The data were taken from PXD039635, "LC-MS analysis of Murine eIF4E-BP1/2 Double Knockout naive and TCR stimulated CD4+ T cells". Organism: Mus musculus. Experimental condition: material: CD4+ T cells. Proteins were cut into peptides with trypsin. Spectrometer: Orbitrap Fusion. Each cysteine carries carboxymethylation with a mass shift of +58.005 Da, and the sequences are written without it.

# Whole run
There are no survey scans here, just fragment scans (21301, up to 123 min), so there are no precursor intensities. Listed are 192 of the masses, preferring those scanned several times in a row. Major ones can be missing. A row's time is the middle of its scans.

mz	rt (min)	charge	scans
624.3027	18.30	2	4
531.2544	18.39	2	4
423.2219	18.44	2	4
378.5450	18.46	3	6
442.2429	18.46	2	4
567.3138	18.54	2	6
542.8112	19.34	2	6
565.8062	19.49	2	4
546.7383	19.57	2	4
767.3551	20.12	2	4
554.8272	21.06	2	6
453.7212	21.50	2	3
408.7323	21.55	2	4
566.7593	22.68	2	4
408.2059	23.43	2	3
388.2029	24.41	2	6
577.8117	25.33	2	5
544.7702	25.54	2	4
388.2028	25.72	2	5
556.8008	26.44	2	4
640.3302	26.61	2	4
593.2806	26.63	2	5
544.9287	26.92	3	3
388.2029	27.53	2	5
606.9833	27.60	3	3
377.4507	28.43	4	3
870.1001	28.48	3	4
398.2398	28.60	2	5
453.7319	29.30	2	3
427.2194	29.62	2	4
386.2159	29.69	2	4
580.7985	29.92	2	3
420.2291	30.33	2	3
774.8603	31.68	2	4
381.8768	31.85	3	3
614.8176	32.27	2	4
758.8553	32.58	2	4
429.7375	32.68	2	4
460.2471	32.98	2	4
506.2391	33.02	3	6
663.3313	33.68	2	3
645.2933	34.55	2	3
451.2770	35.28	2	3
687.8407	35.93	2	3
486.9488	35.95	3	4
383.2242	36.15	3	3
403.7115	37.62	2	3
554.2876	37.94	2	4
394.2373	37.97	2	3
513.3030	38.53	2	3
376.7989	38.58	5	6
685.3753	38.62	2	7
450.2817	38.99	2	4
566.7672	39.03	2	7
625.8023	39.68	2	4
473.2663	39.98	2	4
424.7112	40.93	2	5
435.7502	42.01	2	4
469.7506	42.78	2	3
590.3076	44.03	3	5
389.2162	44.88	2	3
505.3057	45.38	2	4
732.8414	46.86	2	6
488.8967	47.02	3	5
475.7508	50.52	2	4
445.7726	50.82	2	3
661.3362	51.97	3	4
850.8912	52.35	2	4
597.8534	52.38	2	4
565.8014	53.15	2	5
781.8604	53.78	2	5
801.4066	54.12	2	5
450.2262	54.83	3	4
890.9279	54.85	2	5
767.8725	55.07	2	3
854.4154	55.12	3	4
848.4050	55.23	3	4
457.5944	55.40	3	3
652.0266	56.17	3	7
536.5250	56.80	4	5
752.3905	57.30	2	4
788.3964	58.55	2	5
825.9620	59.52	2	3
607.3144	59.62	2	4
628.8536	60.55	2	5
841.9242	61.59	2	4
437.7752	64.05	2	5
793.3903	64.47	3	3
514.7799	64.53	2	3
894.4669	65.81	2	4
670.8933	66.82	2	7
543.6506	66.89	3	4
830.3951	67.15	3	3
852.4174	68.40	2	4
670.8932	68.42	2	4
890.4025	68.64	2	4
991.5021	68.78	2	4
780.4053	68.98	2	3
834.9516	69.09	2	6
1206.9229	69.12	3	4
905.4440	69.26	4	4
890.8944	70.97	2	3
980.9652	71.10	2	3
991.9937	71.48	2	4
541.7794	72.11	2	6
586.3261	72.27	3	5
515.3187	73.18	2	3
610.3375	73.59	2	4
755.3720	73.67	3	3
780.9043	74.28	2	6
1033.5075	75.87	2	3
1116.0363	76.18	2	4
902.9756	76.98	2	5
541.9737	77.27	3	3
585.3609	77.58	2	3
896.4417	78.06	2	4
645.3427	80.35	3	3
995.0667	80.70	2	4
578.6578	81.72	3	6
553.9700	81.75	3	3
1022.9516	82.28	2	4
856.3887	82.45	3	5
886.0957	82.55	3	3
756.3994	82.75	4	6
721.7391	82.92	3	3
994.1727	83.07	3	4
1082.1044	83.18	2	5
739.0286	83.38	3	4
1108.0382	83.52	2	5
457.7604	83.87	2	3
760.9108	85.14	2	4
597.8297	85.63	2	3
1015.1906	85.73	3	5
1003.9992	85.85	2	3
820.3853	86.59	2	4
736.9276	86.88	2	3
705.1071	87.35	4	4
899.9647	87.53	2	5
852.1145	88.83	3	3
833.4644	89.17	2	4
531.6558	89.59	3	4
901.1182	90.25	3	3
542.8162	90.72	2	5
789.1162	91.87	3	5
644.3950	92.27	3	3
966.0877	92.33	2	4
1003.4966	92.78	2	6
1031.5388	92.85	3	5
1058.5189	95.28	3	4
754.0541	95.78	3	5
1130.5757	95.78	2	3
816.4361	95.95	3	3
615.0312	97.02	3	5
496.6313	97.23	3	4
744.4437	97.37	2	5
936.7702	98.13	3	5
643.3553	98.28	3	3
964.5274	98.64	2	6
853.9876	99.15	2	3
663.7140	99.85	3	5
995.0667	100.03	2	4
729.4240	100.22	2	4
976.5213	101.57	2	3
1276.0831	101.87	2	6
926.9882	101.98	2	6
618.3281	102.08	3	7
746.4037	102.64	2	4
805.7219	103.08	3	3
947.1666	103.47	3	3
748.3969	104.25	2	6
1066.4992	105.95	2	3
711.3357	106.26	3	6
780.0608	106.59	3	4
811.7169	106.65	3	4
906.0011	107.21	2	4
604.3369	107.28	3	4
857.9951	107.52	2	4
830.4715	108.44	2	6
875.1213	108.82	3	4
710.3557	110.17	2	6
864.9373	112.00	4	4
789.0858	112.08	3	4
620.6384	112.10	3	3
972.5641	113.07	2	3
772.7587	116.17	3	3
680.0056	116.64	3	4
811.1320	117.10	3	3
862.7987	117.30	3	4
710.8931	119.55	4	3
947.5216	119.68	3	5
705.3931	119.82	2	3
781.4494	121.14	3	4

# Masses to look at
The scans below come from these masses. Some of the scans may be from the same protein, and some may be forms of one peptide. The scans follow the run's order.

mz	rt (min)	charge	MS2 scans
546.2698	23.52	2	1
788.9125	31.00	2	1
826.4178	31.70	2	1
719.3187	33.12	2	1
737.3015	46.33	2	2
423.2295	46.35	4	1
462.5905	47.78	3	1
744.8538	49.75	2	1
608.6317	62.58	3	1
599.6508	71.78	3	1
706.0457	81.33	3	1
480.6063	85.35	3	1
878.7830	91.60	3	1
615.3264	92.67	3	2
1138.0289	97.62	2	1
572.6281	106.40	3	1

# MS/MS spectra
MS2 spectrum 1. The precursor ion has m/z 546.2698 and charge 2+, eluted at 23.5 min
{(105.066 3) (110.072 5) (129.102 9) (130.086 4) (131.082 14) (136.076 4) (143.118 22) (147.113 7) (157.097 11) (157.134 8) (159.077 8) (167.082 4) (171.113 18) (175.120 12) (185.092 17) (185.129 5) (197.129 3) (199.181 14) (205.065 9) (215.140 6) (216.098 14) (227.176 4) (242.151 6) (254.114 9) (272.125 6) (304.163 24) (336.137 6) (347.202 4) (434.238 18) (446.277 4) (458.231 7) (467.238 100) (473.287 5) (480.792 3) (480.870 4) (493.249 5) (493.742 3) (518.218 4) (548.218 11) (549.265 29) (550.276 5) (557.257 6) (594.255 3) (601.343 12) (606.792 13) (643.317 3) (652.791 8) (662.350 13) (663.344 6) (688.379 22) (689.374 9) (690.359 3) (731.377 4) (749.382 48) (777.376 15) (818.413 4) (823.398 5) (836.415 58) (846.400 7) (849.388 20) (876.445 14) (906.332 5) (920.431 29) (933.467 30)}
ID: SAPSSLDSATR
Est. probability: 0.99
Next best: nothing close
Labelled peaks:
{(105.066 3) [unassigned] (110.072 5) [unassigned] (129.102 9) [unassigned] (130.086 4) [unassigned] (131.082 14) [a(2)] (136.076 4) [unassigned] (143.118 22) [unassigned] (147.113 7) [unassigned] (157.097 11) [internal PS-CO] (157.134 8) [unassigned] (159.077 8) [b(2)] (167.082 4) [internal PS-H2O] (171.113 18) [unassigned] (175.120 12) [y(1)] (185.092 17) [internal PS] (185.129 5) [unassigned] (197.129 3) [unassigned] (199.181 14) [unassigned] (205.065 9) [unassigned] (215.140 6) [unassigned] (216.098 14) [unassigned] (227.176 4) [unassigned] (242.151 6) [unassigned] (254.114 9) [internal PSS-H2O] (272.125 6) [internal PSS] (304.163 24) [unassigned] (336.137 6) [unassigned] (347.202 4) [y(3)] (434.238 18) [y(4)] (446.277 4) [unassigned] (458.231 7) [y(9)-H2O²⁺] (467.238 100) [y(9)²⁺] (473.287 5) [unassigned] (480.792 3) [unassigned] (480.870 4) [unassigned] (493.249 5) [unassigned] (493.742 3) [unassigned] (518.218 4) [unassigned] (548.218 11) [unassigned] (549.265 29) [y(5)] (550.276 5) [unassigned] (557.257 6) [unassigned] (594.255 3) [unassigned] (601.343 12) [unassigned] (606.792 13) [unassigned] (643.317 3) [unassigned] (652.791 8) [unassigned] (662.350 13) [y(6)] (663.344 6) [unassigned] (688.379 22) [unassigned] (689.374 9) [unassigned] (690.359 3) [unassigned] (731.377 4) [y(7)-H2O] (749.382 48) [y(7)] (777.376 15) [unassigned] (818.413 4) [unassigned] (823.398 5) [unassigned] (836.415 58) [y(8)] (846.400 7) [unassigned] (849.388 20) [unassigned] (876.445 14) [unassigned] (906.332 5) [unassigned] (920.431 29) [unassigned] (933.467 30) [y(9)]}

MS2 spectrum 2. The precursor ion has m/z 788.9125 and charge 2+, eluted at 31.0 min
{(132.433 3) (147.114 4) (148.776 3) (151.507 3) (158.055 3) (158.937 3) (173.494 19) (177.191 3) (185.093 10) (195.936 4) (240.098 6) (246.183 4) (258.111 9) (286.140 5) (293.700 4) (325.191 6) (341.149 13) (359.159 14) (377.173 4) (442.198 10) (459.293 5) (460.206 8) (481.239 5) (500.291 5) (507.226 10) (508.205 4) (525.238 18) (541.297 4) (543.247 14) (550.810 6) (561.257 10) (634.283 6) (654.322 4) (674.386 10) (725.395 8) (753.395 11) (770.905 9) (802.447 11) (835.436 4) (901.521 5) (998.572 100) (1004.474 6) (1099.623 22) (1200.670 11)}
ID: SSTTTTPVQSGANVVK
Est. probability: 0.99
Next best: nothing close
Labelled peaks:
{(132.433 3) [unassigned] (147.114 4) [y(1)] (148.776 3) [unassigned] (151.507 3) [unassigned] (158.055 3) [unassigned] (158.937 3) [unassigned] (173.494 19) [unassigned] (177.191 3) [unassigned] (185.093 10) [unassigned] (195.936 4) [unassigned] (240.098 6) [unassigned] (246.183 4) [y(2)] (258.111 9) [b(3)-H2O] (286.140 5) [unassigned] (293.700 4) [unassigned] (325.191 6) [internal PVQ] (341.149 13) [unassigned] (359.159 14) [b(4)-H2O] (377.173 4) [b(4)] (442.198 10) [unassigned] (459.293 5) [y(4)] (460.206 8) [b(5)-H2O] (481.239 5) [unassigned] (500.291 5) [unassigned] (507.226 10) [unassigned] (508.205 4) [unassigned] (525.238 18) [unassigned] (541.297 4) [unassigned] (543.247 14) [unassigned] (550.810 6) [unassigned] (561.257 10) [b(6)-H2O] (634.283 6) [unassigned] (654.322 4) [unassigned] (674.386 10) [y(7)] (725.395 8) [unassigned] (753.395 11) [unassigned] (770.905 9) [unassigned] (802.447 11) [y(8)] (835.436 4) [unassigned] (901.521 5) [y(9)] (998.572 100) [y(10)] (1004.474 6) [unassigned] (1099.623 22) [y(11)] (1200.670 11) [y(12)]}

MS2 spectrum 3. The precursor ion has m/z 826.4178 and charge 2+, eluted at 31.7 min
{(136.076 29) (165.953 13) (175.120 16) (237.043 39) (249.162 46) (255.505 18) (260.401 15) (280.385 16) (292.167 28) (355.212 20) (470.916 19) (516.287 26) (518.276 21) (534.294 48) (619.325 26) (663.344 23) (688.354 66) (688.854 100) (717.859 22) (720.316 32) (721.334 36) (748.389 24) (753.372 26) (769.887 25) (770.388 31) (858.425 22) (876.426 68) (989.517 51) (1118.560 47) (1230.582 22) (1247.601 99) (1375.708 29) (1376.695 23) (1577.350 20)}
ID: LYKEELEQTYHAK
Est. probability: 0.99
Next best: nothing close
Labelled peaks:
{(136.076 29) [Imm-Y] (165.953 13) [unassigned] (175.120 16) [unassigned] (237.043 39) [unassigned] (249.162 46) [a(2)] (255.505 18) [unassigned] (260.401 15) [unassigned] (280.385 16) [unassigned] (292.167 28) [internal YK] (355.212 20) [y(3)] (470.916 19) [unassigned] (516.287 26) [b(4)-H2O] (518.276 21) [y(4)] (534.294 48) [b(4)] (619.325 26) [y(5)] (663.344 23) [b(5)] (688.354 66) [y(11)²⁺] (688.854 100) [y(11)²⁺ iso1] (717.859 22) [b(11)²⁺] (720.316 32) [unassigned] (721.334 36) [unassigned] (748.389 24) [unassigned] (753.372 26) [b(12)²⁺] (769.887 25) [y(12)²⁺] (770.388 31) [y(12)²⁺ iso1] (858.425 22) [y(7)-H2O] (876.426 68) [y(7)] (989.517 51) [y(8)] (1118.560 47) [y(9)] (1230.582 22) [y(10)-NH3] (1247.601 99) [y(10)] (1375.708 29) [y(11)] (1376.695 23) [unassigned] (1577.350 20) [unassigned]}

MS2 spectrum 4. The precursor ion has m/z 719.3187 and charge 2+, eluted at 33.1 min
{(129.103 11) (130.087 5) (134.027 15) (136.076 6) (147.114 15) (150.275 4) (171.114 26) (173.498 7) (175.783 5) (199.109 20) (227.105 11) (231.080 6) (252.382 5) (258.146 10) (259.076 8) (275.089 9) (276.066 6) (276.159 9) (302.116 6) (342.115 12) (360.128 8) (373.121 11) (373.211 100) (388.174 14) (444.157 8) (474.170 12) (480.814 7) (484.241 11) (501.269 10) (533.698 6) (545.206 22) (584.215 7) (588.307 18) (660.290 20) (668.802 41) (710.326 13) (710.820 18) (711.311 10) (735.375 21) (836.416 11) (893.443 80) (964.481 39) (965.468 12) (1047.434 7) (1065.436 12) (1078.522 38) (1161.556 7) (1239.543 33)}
ID: TPCNAGTFSQPEK
Est. probability: 0.99
Next best: nothing close
Labelled peaks:
{(129.103 11) [y(1)-H2O] (130.087 5) [y(1)-NH3] (134.027 15) [unassigned] (136.076 6) [unassigned] (147.114 15) [y(1)] (150.275 4) [unassigned] (171.114 26) [a(2)] (173.498 7) [unassigned] (175.783 5) [unassigned] (199.109 20) [b(2)] (227.105 11) [internal PE] (231.080 6) [internal PC-CO] (252.382 5) [unassigned] (258.146 10) [y(2)-H2O] (259.076 8) [internal PC] (275.089 9) [unassigned] (276.066 6) [internal CN] (276.159 9) [y(2)] (302.116 6) [unassigned] (342.115 12) [b(3)-H2O] (360.128 8) [b(3)] (373.121 11) [internal PCN] (373.211 100) [y(3)] (388.174 14) [unassigned] (444.157 8) [internal PCNA] (474.170 12) [b(4)] (480.814 7) [unassigned] (484.241 11) [y(4)-NH3] (501.269 10) [y(4)] (533.698 6) [unassigned] (545.206 22) [b(5)] (584.215 7) [b(6)-H2O] (588.307 18) [y(5)] (660.290 20) [y(12)-NH3²⁺] (668.802 41) [y(12)²⁺] (710.326 13) [p-H2O²⁺] (710.820 18) [p-NH3²⁺] (711.311 10) [unassigned] (735.375 21) [y(6)] (836.416 11) [y(7)] (893.443 80) [y(8)] (964.481 39) [y(9)] (965.468 12) [unassigned] (1047.434 7) [b(10)-H2O] (1065.436 12) [b(10)] (1078.522 38) [y(10)] (1161.556 7) [unassigned] (1239.543 33) [y(11)]}

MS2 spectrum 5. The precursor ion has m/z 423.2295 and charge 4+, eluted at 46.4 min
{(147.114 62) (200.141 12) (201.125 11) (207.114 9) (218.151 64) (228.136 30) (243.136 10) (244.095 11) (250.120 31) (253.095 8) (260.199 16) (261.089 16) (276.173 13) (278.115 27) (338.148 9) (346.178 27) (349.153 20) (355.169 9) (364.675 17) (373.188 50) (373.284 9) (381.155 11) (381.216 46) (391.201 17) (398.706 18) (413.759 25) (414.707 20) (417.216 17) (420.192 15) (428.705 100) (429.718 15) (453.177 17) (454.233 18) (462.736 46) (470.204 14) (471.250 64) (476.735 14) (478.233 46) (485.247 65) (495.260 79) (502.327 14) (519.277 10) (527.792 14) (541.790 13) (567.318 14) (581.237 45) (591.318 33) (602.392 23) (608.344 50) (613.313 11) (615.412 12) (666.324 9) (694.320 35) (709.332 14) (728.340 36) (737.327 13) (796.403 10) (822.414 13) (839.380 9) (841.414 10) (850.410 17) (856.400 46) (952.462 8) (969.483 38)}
ID: FKAEHDQLLLNYAK
Est. probability: 0.99
Next best: nothing close
Labelled peaks:
{(147.114 62) [y(1)] (200.141 12) [y(2)-H2O] (201.125 11) [y(2)-NH3] (207.114 9) [unassigned] (218.151 64) [y(2)] (228.136 30) [internal LN] (243.136 10) [unassigned] (244.095 11) [internal DQ] (250.120 31) [internal NY-CO] (253.095 8) [internal HD] (260.199 16) [unassigned] (261.089 16) [unassigned] (276.173 13) [b(2)] (278.115 27) [internal NY] (338.148 9) [internal AEH] (346.178 27) [unassigned] (349.153 20) [internal NYA] (355.169 9) [unassigned] (364.675 17) [b(6)²⁺] (373.188 50) [unassigned] (373.284 9) [unassigned] (381.155 11) [internal HDQ] (381.216 46) [y(3)] (391.201 17) [internal LNY] (398.706 18) [unassigned] (413.759 25) [unassigned] (414.707 20) [unassigned] (417.216 17) [unassigned] (420.192 15) [b(7)-NH3²⁺] (428.705 100) [b(7)²⁺] (429.718 15) [unassigned] (453.177 17) [internal AEHD] (454.233 18) [unassigned] (462.736 46) [unassigned] (470.204 14) [unassigned] (471.250 64) [unassigned] (476.735 14) [b(8)-NH3²⁺] (478.233 46) [y(4)-NH3] (485.247 65) [b(8)²⁺] (495.260 79) [y(4)] (502.327 14) [unassigned] (519.277 10) [unassigned] (527.792 14) [unassigned] (541.790 13) [b(9)²⁺] (567.318 14) [unassigned] (581.237 45) [unassigned] (591.318 33) [y(5)-NH3] (602.392 23) [unassigned] (608.344 50) [y(5)] (613.313 11) [b(5)] (615.412 12) [unassigned] (666.324 9) [unassigned] (694.320 35) [unassigned] (709.332 14) [unassigned] (728.340 36) [b(6)] (737.327 13) [unassigned] (796.403 10) [unassigned] (822.414 13) [unassigned] (839.380 9) [b(7)-NH3] (841.414 10) [unassigned] (850.410 17) [unassigned] (856.400 46) [b(7)] (952.462 8) [b(8)-NH3] (969.483 38) [b(8)]}

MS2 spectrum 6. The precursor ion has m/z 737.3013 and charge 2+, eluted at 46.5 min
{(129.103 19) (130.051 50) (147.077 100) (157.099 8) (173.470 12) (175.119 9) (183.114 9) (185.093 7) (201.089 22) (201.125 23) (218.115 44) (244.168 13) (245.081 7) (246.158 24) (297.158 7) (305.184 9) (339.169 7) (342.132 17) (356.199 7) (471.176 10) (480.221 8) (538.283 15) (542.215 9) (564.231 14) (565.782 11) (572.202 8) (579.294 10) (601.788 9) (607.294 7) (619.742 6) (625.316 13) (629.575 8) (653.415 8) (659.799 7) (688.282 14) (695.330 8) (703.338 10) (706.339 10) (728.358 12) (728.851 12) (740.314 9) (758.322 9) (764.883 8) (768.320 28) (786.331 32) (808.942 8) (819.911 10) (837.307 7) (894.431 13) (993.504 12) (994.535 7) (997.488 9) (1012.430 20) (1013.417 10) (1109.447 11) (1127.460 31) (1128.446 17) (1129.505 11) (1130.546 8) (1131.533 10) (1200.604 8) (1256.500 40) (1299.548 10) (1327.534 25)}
ID: LTWHSCPEDEAQ
Est. probability: 0.99
Next best: nothing close
Labelled peaks:
{(129.103 19) [unassigned] (130.051 50) [y(1)-NH3] (147.077 100) [y(1)] (157.099 8) [unassigned] (173.470 12) [unassigned] (175.119 9) [unassigned] (183.114 9) [unassigned] (185.093 7) [unassigned] (201.089 22) [y(2)-NH3] (201.125 23) [unassigned] (218.115 44) [y(2)] (244.168 13) [unassigned] (245.081 7) [internal ED] (246.158 24) [unassigned] (297.158 7) [unassigned] (305.184 9) [unassigned] (339.169 7) [unassigned] (342.132 17) [internal PED] (356.199 7) [unassigned] (471.176 10) [internal PEDE] (480.221 8) [unassigned] (538.283 15) [b(4)] (542.215 9) [internal PEDEA] (564.231 14) [b(9)²⁺] (565.782 11) [unassigned] (572.202 8) [internal WHSC] (579.294 10) [unassigned] (601.788 9) [unassigned] (607.294 7) [b(5)-H2O] (619.742 6) [b(10)-H2O²⁺] (625.316 13) [b(5)] (629.575 8) [unassigned] (653.415 8) [unassigned] (659.799 7) [unassigned] (688.282 14) [y(6)] (695.330 8) [unassigned] (703.338 10) [unassigned] (706.339 10) [unassigned] (728.358 12) [unassigned] (728.851 12) [unassigned] (740.314 9) [unassigned] (758.322 9) [unassigned] (764.883 8) [unassigned] (768.320 28) [b(6)-H2O] (786.331 32) [b(6)] (808.942 8) [unassigned] (819.911 10) [unassigned] (837.307 7) [unassigned] (894.431 13) [unassigned] (993.504 12) [unassigned] (994.535 7) [unassigned] (997.488 9) [unassigned] (1012.430 20) [b(8)] (1013.417 10) [unassigned] (1109.447 11) [b(9)-H2O] (1127.460 31) [b(9)] (1128.446 17) [unassigned] (1129.505 11) [unassigned] (1130.546 8) [unassigned] (1131.533 10) [unassigned] (1200.604 8) [unassigned] (1256.500 40) [b(10)] (1299.548 10) [a(11)] (1327.534 25) [b(11)]}

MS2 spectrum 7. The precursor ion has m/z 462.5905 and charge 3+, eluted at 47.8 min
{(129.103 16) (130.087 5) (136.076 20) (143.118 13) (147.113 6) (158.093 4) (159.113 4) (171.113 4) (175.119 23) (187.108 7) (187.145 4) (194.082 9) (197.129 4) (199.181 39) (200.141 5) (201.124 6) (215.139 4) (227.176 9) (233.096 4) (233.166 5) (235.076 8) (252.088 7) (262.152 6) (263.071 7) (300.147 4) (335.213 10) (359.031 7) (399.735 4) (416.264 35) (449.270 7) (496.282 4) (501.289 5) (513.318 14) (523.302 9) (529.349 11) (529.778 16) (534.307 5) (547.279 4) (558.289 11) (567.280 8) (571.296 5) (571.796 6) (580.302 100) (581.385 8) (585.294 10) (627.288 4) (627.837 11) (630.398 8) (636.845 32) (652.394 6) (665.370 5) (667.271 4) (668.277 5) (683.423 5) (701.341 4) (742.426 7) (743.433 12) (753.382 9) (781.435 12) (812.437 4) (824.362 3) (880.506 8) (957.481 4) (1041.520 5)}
ID: LLTCVERPQLR
Est. probability: 0.99
Next best: nothing close
Labelled peaks:
{(129.103 16) [unassigned] (130.087 5) [unassigned] (136.076 20) [unassigned] (143.118 13) [unassigned] (147.113 6) [unassigned] (158.093 4) [y(1)-NH3] (159.113 4) [unassigned] (171.113 4) [unassigned] (175.119 23) [y(1)] (187.108 7) [unassigned] (187.145 4) [internal LT-CO] (194.082 9) [unassigned] (197.129 4) [internal LT-H2O] (199.181 39) [a(2)] (200.141 5) [unassigned] (201.124 6) [unassigned] (215.139 4) [internal LT] (227.176 9) [b(2)] (233.096 4) [unassigned] (233.166 5) [unassigned] (235.076 8) [internal TC-CO] (252.088 7) [unassigned] (262.152 6) [unassigned] (263.071 7) [internal TC] (300.147 4) [unassigned] (335.213 10) [y(5)²⁺] (359.031 7) [unassigned] (399.735 4) [y(6)²⁺] (416.264 35) [y(3)] (449.270 7) [y(7)²⁺] (496.282 4) [unassigned] (501.289 5) [unassigned] (513.318 14) [y(4)] (523.302 9) [unassigned] (529.349 11) [unassigned] (529.778 16) [y(8)²⁺] (534.307 5) [unassigned] (547.279 4) [unassigned] (558.289 11) [unassigned] (567.280 8) [unassigned] (571.296 5) [y(9)-H2O²⁺] (571.796 6) [y(9)-H2O²⁺ iso1] (580.302 100) [y(9)²⁺] (581.385 8) [unassigned] (585.294 10) [unassigned] (627.288 4) [unassigned] (627.837 11) [y(10)-H2O²⁺] (630.398 8) [unassigned] (636.845 32) [y(10)²⁺] (652.394 6) [y(5)-NH3] (665.370 5) [unassigned] (667.271 4) [unassigned] (668.277 5) [unassigned] (683.423 5) [unassigned] (701.341 4) [unassigned] (742.426 7) [unassigned] (743.433 12) [unassigned] (753.382 9) [unassigned] (781.435 12) [y(6)-NH3] (812.437 4) [unassigned] (824.362 3) [unassigned] (880.506 8) [y(7)-NH3] (957.481 4) [unassigned] (1041.520 5) [y(8)-NH3]}

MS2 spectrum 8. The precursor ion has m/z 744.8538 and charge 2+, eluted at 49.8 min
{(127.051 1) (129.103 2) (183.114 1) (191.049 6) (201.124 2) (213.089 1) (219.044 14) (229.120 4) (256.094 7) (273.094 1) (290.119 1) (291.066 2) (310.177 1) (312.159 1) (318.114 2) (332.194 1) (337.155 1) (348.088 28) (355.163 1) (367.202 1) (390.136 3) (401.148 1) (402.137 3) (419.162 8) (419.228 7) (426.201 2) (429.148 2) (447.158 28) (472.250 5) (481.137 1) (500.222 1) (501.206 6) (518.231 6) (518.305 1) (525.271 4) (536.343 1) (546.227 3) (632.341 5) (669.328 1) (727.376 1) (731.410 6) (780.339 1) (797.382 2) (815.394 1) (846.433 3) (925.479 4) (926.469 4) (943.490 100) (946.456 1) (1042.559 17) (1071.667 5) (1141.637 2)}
ID: GCEVVPDVNVSGQK
Est. probability: 0.99
Next best: nothing close
Labelled peaks:
{(127.051 1) [unassigned] (129.103 2) [y(1)-H2O] (183.114 1) [unassigned] (191.049 6) [a(2)] (201.124 2) [internal EV-CO] (213.089 1) [internal PD] (219.044 14) [b(2)] (229.120 4) [internal EV] (256.094 7) [unassigned] (273.094 1) [unassigned] (290.119 1) [unassigned] (291.066 2) [internal CE] (310.177 1) [unassigned] (312.159 1) [internal VPD] (318.114 2) [unassigned] (332.194 1) [y(3)] (337.155 1) [unassigned] (348.088 28) [b(3)] (355.163 1) [unassigned] (367.202 1) [unassigned] (390.136 3) [internal CEV] (401.148 1) [unassigned] (402.137 3) [unassigned] (419.162 8) [a(4)] (419.228 7) [y(4)] (426.201 2) [internal PDVN] (429.148 2) [b(4)-H2O] (447.158 28) [b(4)] (472.250 5) [y(9)²⁺] (481.137 1) [unassigned] (500.222 1) [unassigned] (501.206 6) [unassigned] (518.231 6) [a(5)] (518.305 1) [unassigned] (525.271 4) [internal PDVNV] (536.343 1) [unassigned] (546.227 3) [b(5)] (632.341 5) [y(6)] (669.328 1) [unassigned] (727.376 1) [unassigned] (731.410 6) [y(7)] (780.339 1) [unassigned] (797.382 2) [unassigned] (815.394 1) [unassigned] (846.433 3) [y(8)] (925.479 4) [y(9)-H2O] (926.469 4) [y(9)-NH3] (943.490 100) [y(9)] (946.456 1) [unassigned] (1042.559 17) [y(10)] (1071.667 5) [unassigned] (1141.637 2) [y(11)]}

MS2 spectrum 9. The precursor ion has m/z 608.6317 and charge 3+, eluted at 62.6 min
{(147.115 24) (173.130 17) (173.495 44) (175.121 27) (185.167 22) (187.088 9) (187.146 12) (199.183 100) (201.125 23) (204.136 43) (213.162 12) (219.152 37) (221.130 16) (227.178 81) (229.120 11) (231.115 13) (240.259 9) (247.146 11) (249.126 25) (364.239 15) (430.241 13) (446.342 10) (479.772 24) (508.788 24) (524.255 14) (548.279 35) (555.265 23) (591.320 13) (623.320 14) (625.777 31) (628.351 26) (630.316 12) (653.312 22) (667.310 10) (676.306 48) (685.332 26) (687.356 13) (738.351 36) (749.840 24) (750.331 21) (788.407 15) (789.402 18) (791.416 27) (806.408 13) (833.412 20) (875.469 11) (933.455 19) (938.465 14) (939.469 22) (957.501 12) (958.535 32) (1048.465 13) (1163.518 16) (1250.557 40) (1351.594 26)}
ID: LLVFTSDDTFHTAGDGK
Est. probability: 0.99
Next best: nothing close
Labelled peaks:
{(147.115 24) [y(1)] (173.130 17) [unassigned] (173.495 44) [unassigned] (175.121 27) [unassigned] (185.167 22) [unassigned] (187.088 9) [unassigned] (187.146 12) [unassigned] (199.183 100) [a(2)] (201.125 23) [unassigned] (204.136 43) [y(2)] (213.162 12) [unassigned] (219.152 37) [unassigned] (221.130 16) [unassigned] (227.178 81) [b(2)] (229.120 11) [unassigned] (231.115 13) [unassigned] (240.259 9) [unassigned] (247.146 11) [unassigned] (249.126 25) [unassigned] (364.239 15) [unassigned] (430.241 13) [unassigned] (446.342 10) [unassigned] (479.772 24) [unassigned] (508.788 24) [unassigned] (524.255 14) [unassigned] (548.279 35) [y(6)] (555.265 23) [unassigned] (591.320 13) [unassigned] (623.320 14) [unassigned] (625.777 31) [y(12)²⁺] (628.351 26) [unassigned] (630.316 12) [unassigned] (653.312 22) [unassigned] (667.310 10) [unassigned] (676.306 48) [y(13)²⁺] (685.332 26) [y(7)] (687.356 13) [unassigned] (738.351 36) [unassigned] (749.840 24) [y(14)²⁺] (750.331 21) [unassigned] (788.407 15) [unassigned] (789.402 18) [unassigned] (791.416 27) [unassigned] (806.408 13) [unassigned] (833.412 20) [unassigned] (875.469 11) [unassigned] (933.455 19) [y(9)] (938.465 14) [unassigned] (939.469 22) [unassigned] (957.501 12) [unassigned] (958.535 32) [unassigned] (1048.465 13) [y(10)] (1163.518 16) [y(11)] (1250.557 40) [y(12)] (1351.594 26) [y(13)]}
Further peaks fit a co-eluting peptide: EFSIDVGYER [z=2] - y(1) = 175.121, y(4) = 524.255, y(5) = 623.320, y(6) = 738.351, y(8) = 938.465

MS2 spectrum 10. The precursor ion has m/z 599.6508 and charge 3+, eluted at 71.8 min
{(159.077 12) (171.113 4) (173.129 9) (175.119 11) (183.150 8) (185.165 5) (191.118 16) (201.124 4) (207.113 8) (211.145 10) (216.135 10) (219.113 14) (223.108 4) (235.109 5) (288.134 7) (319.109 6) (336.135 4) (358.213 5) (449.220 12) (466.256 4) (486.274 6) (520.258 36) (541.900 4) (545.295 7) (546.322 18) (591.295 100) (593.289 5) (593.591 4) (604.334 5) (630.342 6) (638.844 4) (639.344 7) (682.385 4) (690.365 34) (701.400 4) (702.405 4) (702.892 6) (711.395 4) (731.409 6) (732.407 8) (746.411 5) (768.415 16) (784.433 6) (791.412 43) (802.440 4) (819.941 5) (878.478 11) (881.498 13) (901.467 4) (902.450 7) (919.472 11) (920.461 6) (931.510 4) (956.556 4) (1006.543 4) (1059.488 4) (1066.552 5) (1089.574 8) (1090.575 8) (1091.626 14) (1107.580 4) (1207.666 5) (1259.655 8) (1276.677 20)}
ID: ASFSKPLFQTVAAICR
Est. probability: 0.99
Next best: nothing close
Labelled peaks:
{(159.077 12) [b(2)] (171.113 4) [internal VA] (173.129 9) [internal TV-CO] (175.119 11) [y(1)] (183.150 8) [internal PL-CO] (185.165 5) [unassigned] (191.118 16) [unassigned] (201.124 4) [internal TV] (207.113 8) [internal SF-CO] (211.145 10) [internal PL] (216.135 10) [internal SK] (219.113 14) [unassigned] (223.108 4) [unassigned] (235.109 5) [internal SF] (288.134 7) [b(3)-H2O] (319.109 6) [y(2)-NH3] (336.135 4) [y(2)] (358.213 5) [internal PLF] (449.220 12) [y(3)] (466.256 4) [unassigned] (486.274 6) [internal PLFQ] (520.258 36) [y(4)] (541.900 4) [unassigned] (545.295 7) [b(10)-H2O²⁺] (546.322 18) [unassigned] (591.295 100) [y(5)] (593.289 5) [unassigned] (593.591 4) [unassigned] (604.334 5) [unassigned] (630.342 6) [b(12)-H2O²⁺] (638.844 4) [y(11)²⁺] (639.344 7) [b(12)²⁺] (682.385 4) [unassigned] (690.365 34) [y(6)] (701.400 4) [unassigned] (702.405 4) [unassigned] (702.892 6) [y(12)²⁺] (711.395 4) [unassigned] (731.409 6) [b(7)] (732.407 8) [unassigned] (746.411 5) [y(13)²⁺] (768.415 16) [unassigned] (784.433 6) [unassigned] (791.412 43) [y(7)] (802.440 4) [unassigned] (819.941 5) [y(14)²⁺] (878.478 11) [b(8)] (881.498 13) [unassigned] (901.467 4) [y(8)-H2O] (902.450 7) [y(8)-NH3] (919.472 11) [y(8)] (920.461 6) [unassigned] (931.510 4) [unassigned] (956.556 4) [unassigned] (1006.543 4) [b(9)] (1059.488 4) [unassigned] (1066.552 5) [y(9)] (1089.574 8) [b(10)-H2O] (1090.575 8) [b(10)-H2O iso1] (1091.626 14) [unassigned] (1107.580 4) [b(10)] (1207.666 5) [unassigned] (1259.655 8) [y(11)-NH3] (1276.677 20) [y(11)]}

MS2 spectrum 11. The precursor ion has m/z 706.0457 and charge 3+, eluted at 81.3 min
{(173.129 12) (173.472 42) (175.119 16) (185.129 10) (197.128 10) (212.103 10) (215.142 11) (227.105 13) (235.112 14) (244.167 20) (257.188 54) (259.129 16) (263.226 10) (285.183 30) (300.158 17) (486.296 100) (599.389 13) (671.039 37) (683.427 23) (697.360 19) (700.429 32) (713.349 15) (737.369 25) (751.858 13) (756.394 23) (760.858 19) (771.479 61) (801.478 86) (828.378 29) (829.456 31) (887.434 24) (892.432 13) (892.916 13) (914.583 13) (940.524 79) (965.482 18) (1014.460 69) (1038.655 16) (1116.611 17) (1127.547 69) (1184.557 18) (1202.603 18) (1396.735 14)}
ID: LKGSAPSDMLDSLTTIPELK
Est. probability: 0.90
Next best: nothing close
Labelled peaks:
{(173.129 12) [unassigned] (173.472 42) [unassigned] (175.119 16) [unassigned] (185.129 10) [unassigned] (197.128 10) [unassigned] (212.103 10) [unassigned] (215.142 11) [unassigned] (227.105 13) [unassigned] (235.112 14) [unassigned] (244.167 20) [unassigned] (257.188 54) [unassigned] (259.129 16) [unassigned] (263.226 10) [unassigned] (285.183 30) [unassigned] (300.158 17) [unassigned] (486.296 100) [y(4)] (599.389 13) [unassigned] (671.039 37) [unassigned] (683.427 23) [unassigned] (697.360 19) [unassigned] (700.429 32) [y(6)] (713.349 15) [unassigned] (737.369 25) [unassigned] (751.858 13) [unassigned] (756.394 23) [b(8)] (760.858 19) [unassigned] (771.479 61) [unassigned] (801.478 86) [y(7)] (828.378 29) [unassigned] (829.456 31) [unassigned] (887.434 24) [b(9)] (892.432 13) [unassigned] (892.916 13) [unassigned] (914.583 13) [unassigned] (940.524 79) [unassigned] (965.482 18) [unassigned] (1014.460 69) [unassigned] (1038.655 16) [unassigned] (1116.611 17) [unassigned] (1127.547 69) [unassigned] (1184.557 18) [unassigned] (1202.603 18) [unassigned] (1396.735 14) [unassigned]}

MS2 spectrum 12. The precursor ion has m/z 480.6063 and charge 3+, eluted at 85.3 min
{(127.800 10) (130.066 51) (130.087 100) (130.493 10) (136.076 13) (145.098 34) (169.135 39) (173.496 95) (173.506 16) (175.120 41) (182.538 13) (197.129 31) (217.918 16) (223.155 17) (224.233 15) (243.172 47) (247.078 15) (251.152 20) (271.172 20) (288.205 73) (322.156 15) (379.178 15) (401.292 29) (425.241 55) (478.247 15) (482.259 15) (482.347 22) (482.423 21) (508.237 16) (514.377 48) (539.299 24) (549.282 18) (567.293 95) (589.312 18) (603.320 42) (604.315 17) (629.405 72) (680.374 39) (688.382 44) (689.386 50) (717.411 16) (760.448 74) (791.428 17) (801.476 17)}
ID: HIGTSAIMDLLLR
Est. probability: 0.98
Next best: nothing close
Labelled peaks:
{(127.800 10) [unassigned] (130.066 51) [unassigned] (130.087 100) [unassigned] (130.493 10) [unassigned] (136.076 13) [unassigned] (145.098 34) [unassigned] (169.135 39) [unassigned] (173.496 95) [unassigned] (173.506 16) [unassigned] (175.120 41) [y(1)] (182.538 13) [unassigned] (197.129 31) [unassigned] (217.918 16) [unassigned] (223.155 17) [a(2)] (224.233 15) [unassigned] (243.172 47) [unassigned] (247.078 15) [unassigned] (251.152 20) [b(2)] (271.172 20) [unassigned] (288.205 73) [y(2)] (322.156 15) [unassigned] (379.178 15) [unassigned] (401.292 29) [y(3)] (425.241 55) [unassigned] (478.247 15) [b(5)-H2O] (482.259 15) [unassigned] (482.347 22) [unassigned] (482.423 21) [unassigned] (508.237 16) [unassigned] (514.377 48) [y(4)] (539.299 24) [a(6)] (549.282 18) [b(6)-H2O] (567.293 95) [b(6)] (589.312 18) [unassigned] (603.320 42) [unassigned] (604.315 17) [unassigned] (629.405 72) [y(5)] (680.374 39) [b(7)] (688.382 44) [unassigned] (689.386 50) [unassigned] (717.411 16) [unassigned] (760.448 74) [y(6)] (791.428 17) [unassigned] (801.476 17) [unassigned]}

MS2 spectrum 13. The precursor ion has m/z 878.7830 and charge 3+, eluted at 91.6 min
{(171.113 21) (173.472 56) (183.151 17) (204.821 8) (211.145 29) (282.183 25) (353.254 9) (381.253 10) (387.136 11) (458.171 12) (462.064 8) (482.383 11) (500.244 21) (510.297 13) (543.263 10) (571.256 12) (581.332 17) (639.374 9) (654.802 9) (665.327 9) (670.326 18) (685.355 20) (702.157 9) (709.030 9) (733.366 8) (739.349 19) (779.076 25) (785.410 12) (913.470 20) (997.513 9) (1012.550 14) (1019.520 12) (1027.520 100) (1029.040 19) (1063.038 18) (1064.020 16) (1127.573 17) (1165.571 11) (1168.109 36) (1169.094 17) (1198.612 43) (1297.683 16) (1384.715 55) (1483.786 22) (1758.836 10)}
ID: VAEPLAPCQALVSVADVQATLHGMR
Est. probability: 0.99
Next best: nothing close
Labelled peaks:
{(171.113 21) [b(2)] (173.472 56) [unassigned] (183.151 17) [internal PL-CO] (204.821 8) [unassigned] (211.145 29) [internal PL] (282.183 25) [internal PLA] (353.254 9) [unassigned] (381.253 10) [unassigned] (387.136 11) [internal PCQ] (458.171 12) [internal APCQ] (462.064 8) [unassigned] (482.383 11) [unassigned] (500.244 21) [y(4)] (510.297 13) [b(5)] (543.263 10) [unassigned] (571.256 12) [internal PCQAL] (581.332 17) [b(6)] (639.374 9) [unassigned] (654.802 9) [unassigned] (665.327 9) [unassigned] (670.326 18) [internal PCQALV] (685.355 20) [unassigned] (702.157 9) [unassigned] (709.030 9) [unassigned] (733.366 8) [unassigned] (739.349 19) [unassigned] (779.076 25) [y(22)³⁺] (785.410 12) [y(7)] (913.470 20) [y(8)] (997.513 9) [unassigned] (1012.550 14) [y(9)] (1019.520 12) [unassigned] (1027.520 100) [y(19)²⁺] (1029.040 19) [unassigned] (1063.038 18) [y(20)²⁺] (1064.020 16) [unassigned] (1127.573 17) [y(10)] (1165.571 11) [unassigned] (1168.109 36) [y(22)²⁺] (1169.094 17) [unassigned] (1198.612 43) [y(11)] (1297.683 16) [y(12)] (1384.715 55) [y(13)] (1483.786 22) [y(14)] (1758.836 10) [unassigned]}

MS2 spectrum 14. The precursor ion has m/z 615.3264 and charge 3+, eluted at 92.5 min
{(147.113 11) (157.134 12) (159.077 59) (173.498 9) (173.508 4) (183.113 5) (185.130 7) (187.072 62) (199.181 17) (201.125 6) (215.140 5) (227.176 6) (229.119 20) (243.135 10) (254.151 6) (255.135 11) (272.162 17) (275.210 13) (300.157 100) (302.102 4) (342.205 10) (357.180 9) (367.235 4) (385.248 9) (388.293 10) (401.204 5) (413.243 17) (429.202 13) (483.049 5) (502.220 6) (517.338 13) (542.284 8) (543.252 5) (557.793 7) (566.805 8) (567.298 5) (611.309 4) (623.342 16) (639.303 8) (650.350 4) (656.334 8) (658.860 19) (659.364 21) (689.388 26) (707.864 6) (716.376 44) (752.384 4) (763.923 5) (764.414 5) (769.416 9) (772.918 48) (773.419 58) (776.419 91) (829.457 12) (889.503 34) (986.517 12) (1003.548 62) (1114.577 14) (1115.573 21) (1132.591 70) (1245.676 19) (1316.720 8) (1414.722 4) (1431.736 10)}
ID: DAILDALENLSGDELKK
Est. probability: 0.99
Next best: nothing close
Labelled peaks:
{(147.113 11) [y(1)] (157.134 12) [internal AI-CO] (159.077 59) [a(2)] (173.498 9) [unassigned] (173.508 4) [unassigned] (183.113 5) [internal LS-H2O] (185.130 7) [internal AI] (187.072 62) [b(2)] (199.181 17) [internal IL-CO] (201.125 6) [internal LS] (215.140 5) [internal LE-CO] (227.176 6) [internal IL] (229.119 20) [internal LD] (243.135 10) [internal LE] (254.151 6) [unassigned] (255.135 11) [unassigned] (272.162 17) [a(3)] (275.210 13) [y(2)] (300.157 100) [b(3)] (302.102 4) [internal GDE] (342.205 10) [internal ILD] (357.180 9) [internal LEN] (367.235 4) [unassigned] (385.248 9) [a(4)] (388.293 10) [y(3)] (401.204 5) [unassigned] (413.243 17) [b(4)] (429.202 13) [internal DALE] (483.049 5) [unassigned] (502.220 6) [unassigned] (517.338 13) [y(4)] (542.284 8) [unassigned] (543.252 5) [unassigned] (557.793 7) [y(10)-H2O²⁺] (566.805 8) [unassigned] (567.298 5) [unassigned] (611.309 4) [unassigned] (623.342 16) [y(11)²⁺] (639.303 8) [unassigned] (650.350 4) [y(12)-NH3²⁺] (656.334 8) [unassigned] (658.860 19) [y(12)²⁺] (659.364 21) [y(12)²⁺ iso1] (689.388 26) [y(6)] (707.864 6) [y(13)-NH3²⁺] (716.376 44) [y(13)²⁺] (752.384 4) [unassigned] (763.923 5) [unassigned] (764.414 5) [unassigned] (769.416 9) [unassigned] (772.918 48) [y(14)²⁺] (773.419 58) [y(14)²⁺ iso1] (776.419 91) [y(7)] (829.457 12) [y(15)²⁺] (889.503 34) [y(8)] (986.517 12) [y(9)-NH3] (1003.548 62) [y(9)] (1114.577 14) [y(10)-H2O] (1115.573 21) [y(10)-NH3] (1132.591 70) [y(10)] (1245.676 19) [y(11)] (1316.720 8) [y(12)] (1414.722 4) [y(13)-NH3] (1431.736 10) [y(13)]}

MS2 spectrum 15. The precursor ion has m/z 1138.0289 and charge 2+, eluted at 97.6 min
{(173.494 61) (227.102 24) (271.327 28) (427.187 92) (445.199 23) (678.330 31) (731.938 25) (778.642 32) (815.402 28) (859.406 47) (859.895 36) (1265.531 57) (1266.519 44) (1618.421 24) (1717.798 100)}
ID: EDLSLPELLDEEDVLQECK
Est. probability: 0.60
Next best: nothing close
Labelled peaks:
{(173.494 61) [unassigned] (227.102 24) [internal PE] (271.327 28) [unassigned] (427.187 92) [b(4)-H2O] (445.199 23) [b(4)] (678.330 31) [unassigned] (731.938 25) [unassigned] (778.642 32) [unassigned] (815.402 28) [unassigned] (859.406 47) [y(14)²⁺] (859.895 36) [unassigned] (1265.531 57) [y(10)] (1266.519 44) [unassigned] (1618.421 24) [unassigned] (1717.798 100) [y(14)]}

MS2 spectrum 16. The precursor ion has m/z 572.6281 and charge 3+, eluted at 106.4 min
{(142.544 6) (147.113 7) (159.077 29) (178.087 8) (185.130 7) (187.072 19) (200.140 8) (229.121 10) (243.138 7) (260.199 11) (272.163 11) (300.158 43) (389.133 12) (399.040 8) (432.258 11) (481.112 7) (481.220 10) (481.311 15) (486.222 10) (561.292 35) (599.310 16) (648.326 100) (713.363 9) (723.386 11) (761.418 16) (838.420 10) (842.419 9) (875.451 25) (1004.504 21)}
Relative to scan 14, the neutral mass is about 128.09 Da lighter. Shared peaks include that scan's b(2), b(3) and y(1). Shifted by that mass: that scan's y(3) to 260.199 (y(2) here), y(6) to 561.292 (y(5) here), y(7) to 648.326 (y(6) here), y(8) to 761.418 (y(7) here), y(9) to 875.451 (y(8) here).
ID: DAILDALENLSGDELK
Est. probability: 0.99
Next best: nothing close
Labelled peaks:
{(142.544 6) [unassigned] (147.113 7) [y(1)] (159.077 29) [a(2)] (178.087 8) [unassigned] (185.130 7) [internal AI] (187.072 19) [b(2)] (200.140 8) [unassigned] (229.121 10) [internal LD] (243.138 7) [internal LE] (260.199 11) [y(2)] (272.163 11) [a(3)] (300.158 43) [b(3)] (389.133 12) [internal SGDE] (399.040 8) [unassigned] (432.258 11) [unassigned] (481.112 7) [unassigned] (481.220 10) [unassigned] (481.311 15) [unassigned] (486.222 10) [unassigned] (561.292 35) [y(5)] (599.310 16) [b(6)] (648.326 100) [y(6)] (713.363 9) [unassigned] (723.386 11) [unassigned] (761.418 16) [y(7)] (838.420 10) [unassigned] (842.419 9) [unassigned] (875.451 25) [y(8)] (1004.504 21) [y(9)]}

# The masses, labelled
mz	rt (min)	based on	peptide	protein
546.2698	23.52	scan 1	SAPSSLDSATR	Ppp6r1
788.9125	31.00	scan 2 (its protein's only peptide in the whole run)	SSTTTTPVQSGANVVK	Sp2 (rests on one peptide)
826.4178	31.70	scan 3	LYKEELEQTYHAK	Lmnb1
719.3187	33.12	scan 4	TPCNAGTFSQPEK	Bub3
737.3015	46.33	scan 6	LTWHSCPEDEAQ	Cbx3
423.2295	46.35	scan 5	FKAEHDQLLLNYAK	Lmnb1
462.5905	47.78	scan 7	LLTCVERPQLR	Ppp6r1
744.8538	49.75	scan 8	GCEVVPDVNVSGQK	Fermt3
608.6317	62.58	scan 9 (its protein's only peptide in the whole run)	LLVFTSDDTFHTAGDGK	Itgb7 (rests on one peptide)
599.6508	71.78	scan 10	ASFSKPLFQTVAAICR	Fermt3
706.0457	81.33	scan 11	LKGSAPSDMLDSLTTIPELK	Fermt3
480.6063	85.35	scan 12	HIGTSAIMDLLLR	Ppp6r1 (or a close relative)
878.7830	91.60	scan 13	VAEPLAPCQALVSVADVQATLHGMR	Ppp6r1
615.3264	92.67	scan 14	DAILDALENLSGDELKK	Pycard
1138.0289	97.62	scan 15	EDLSLPELLDEEDVLQECK (uncertain)	Ppp6r1, if the peptide is right
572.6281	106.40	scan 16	DAILDALENLSGDELK	Pycard

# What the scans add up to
- Scans 1, 7, 12 and 13: 4 peptides of Serine/threonine-protein phosphatase 6 regulatory subunit 1 (Ppp6r1, Q7TSI3). These scans cover residues 156-179 and 768-803 of its 856 residues. 1 of the peptides could also come from a close relative. Scan 15 may belong here too.
- Scans 3 and 5: 2 peptides of Lamin-B1 (Lmnb1, P14733). These scans cover residues 111-124 and 260-272 of its 588 residues.
- Scans 8, 10 and 11: 3 peptides of Fermitin family homolog 3 (Fermt3, Q8K1B8). These scans cover residues 114-129, 334-353 and 402-415 of its 665 residues.
- Scans 14 and 16: 2 peptides of Apoptosis-associated speck-like protein containing a CARD (Pycard, Q9EPB4). These scans cover residues 6-22 of its 193 residues.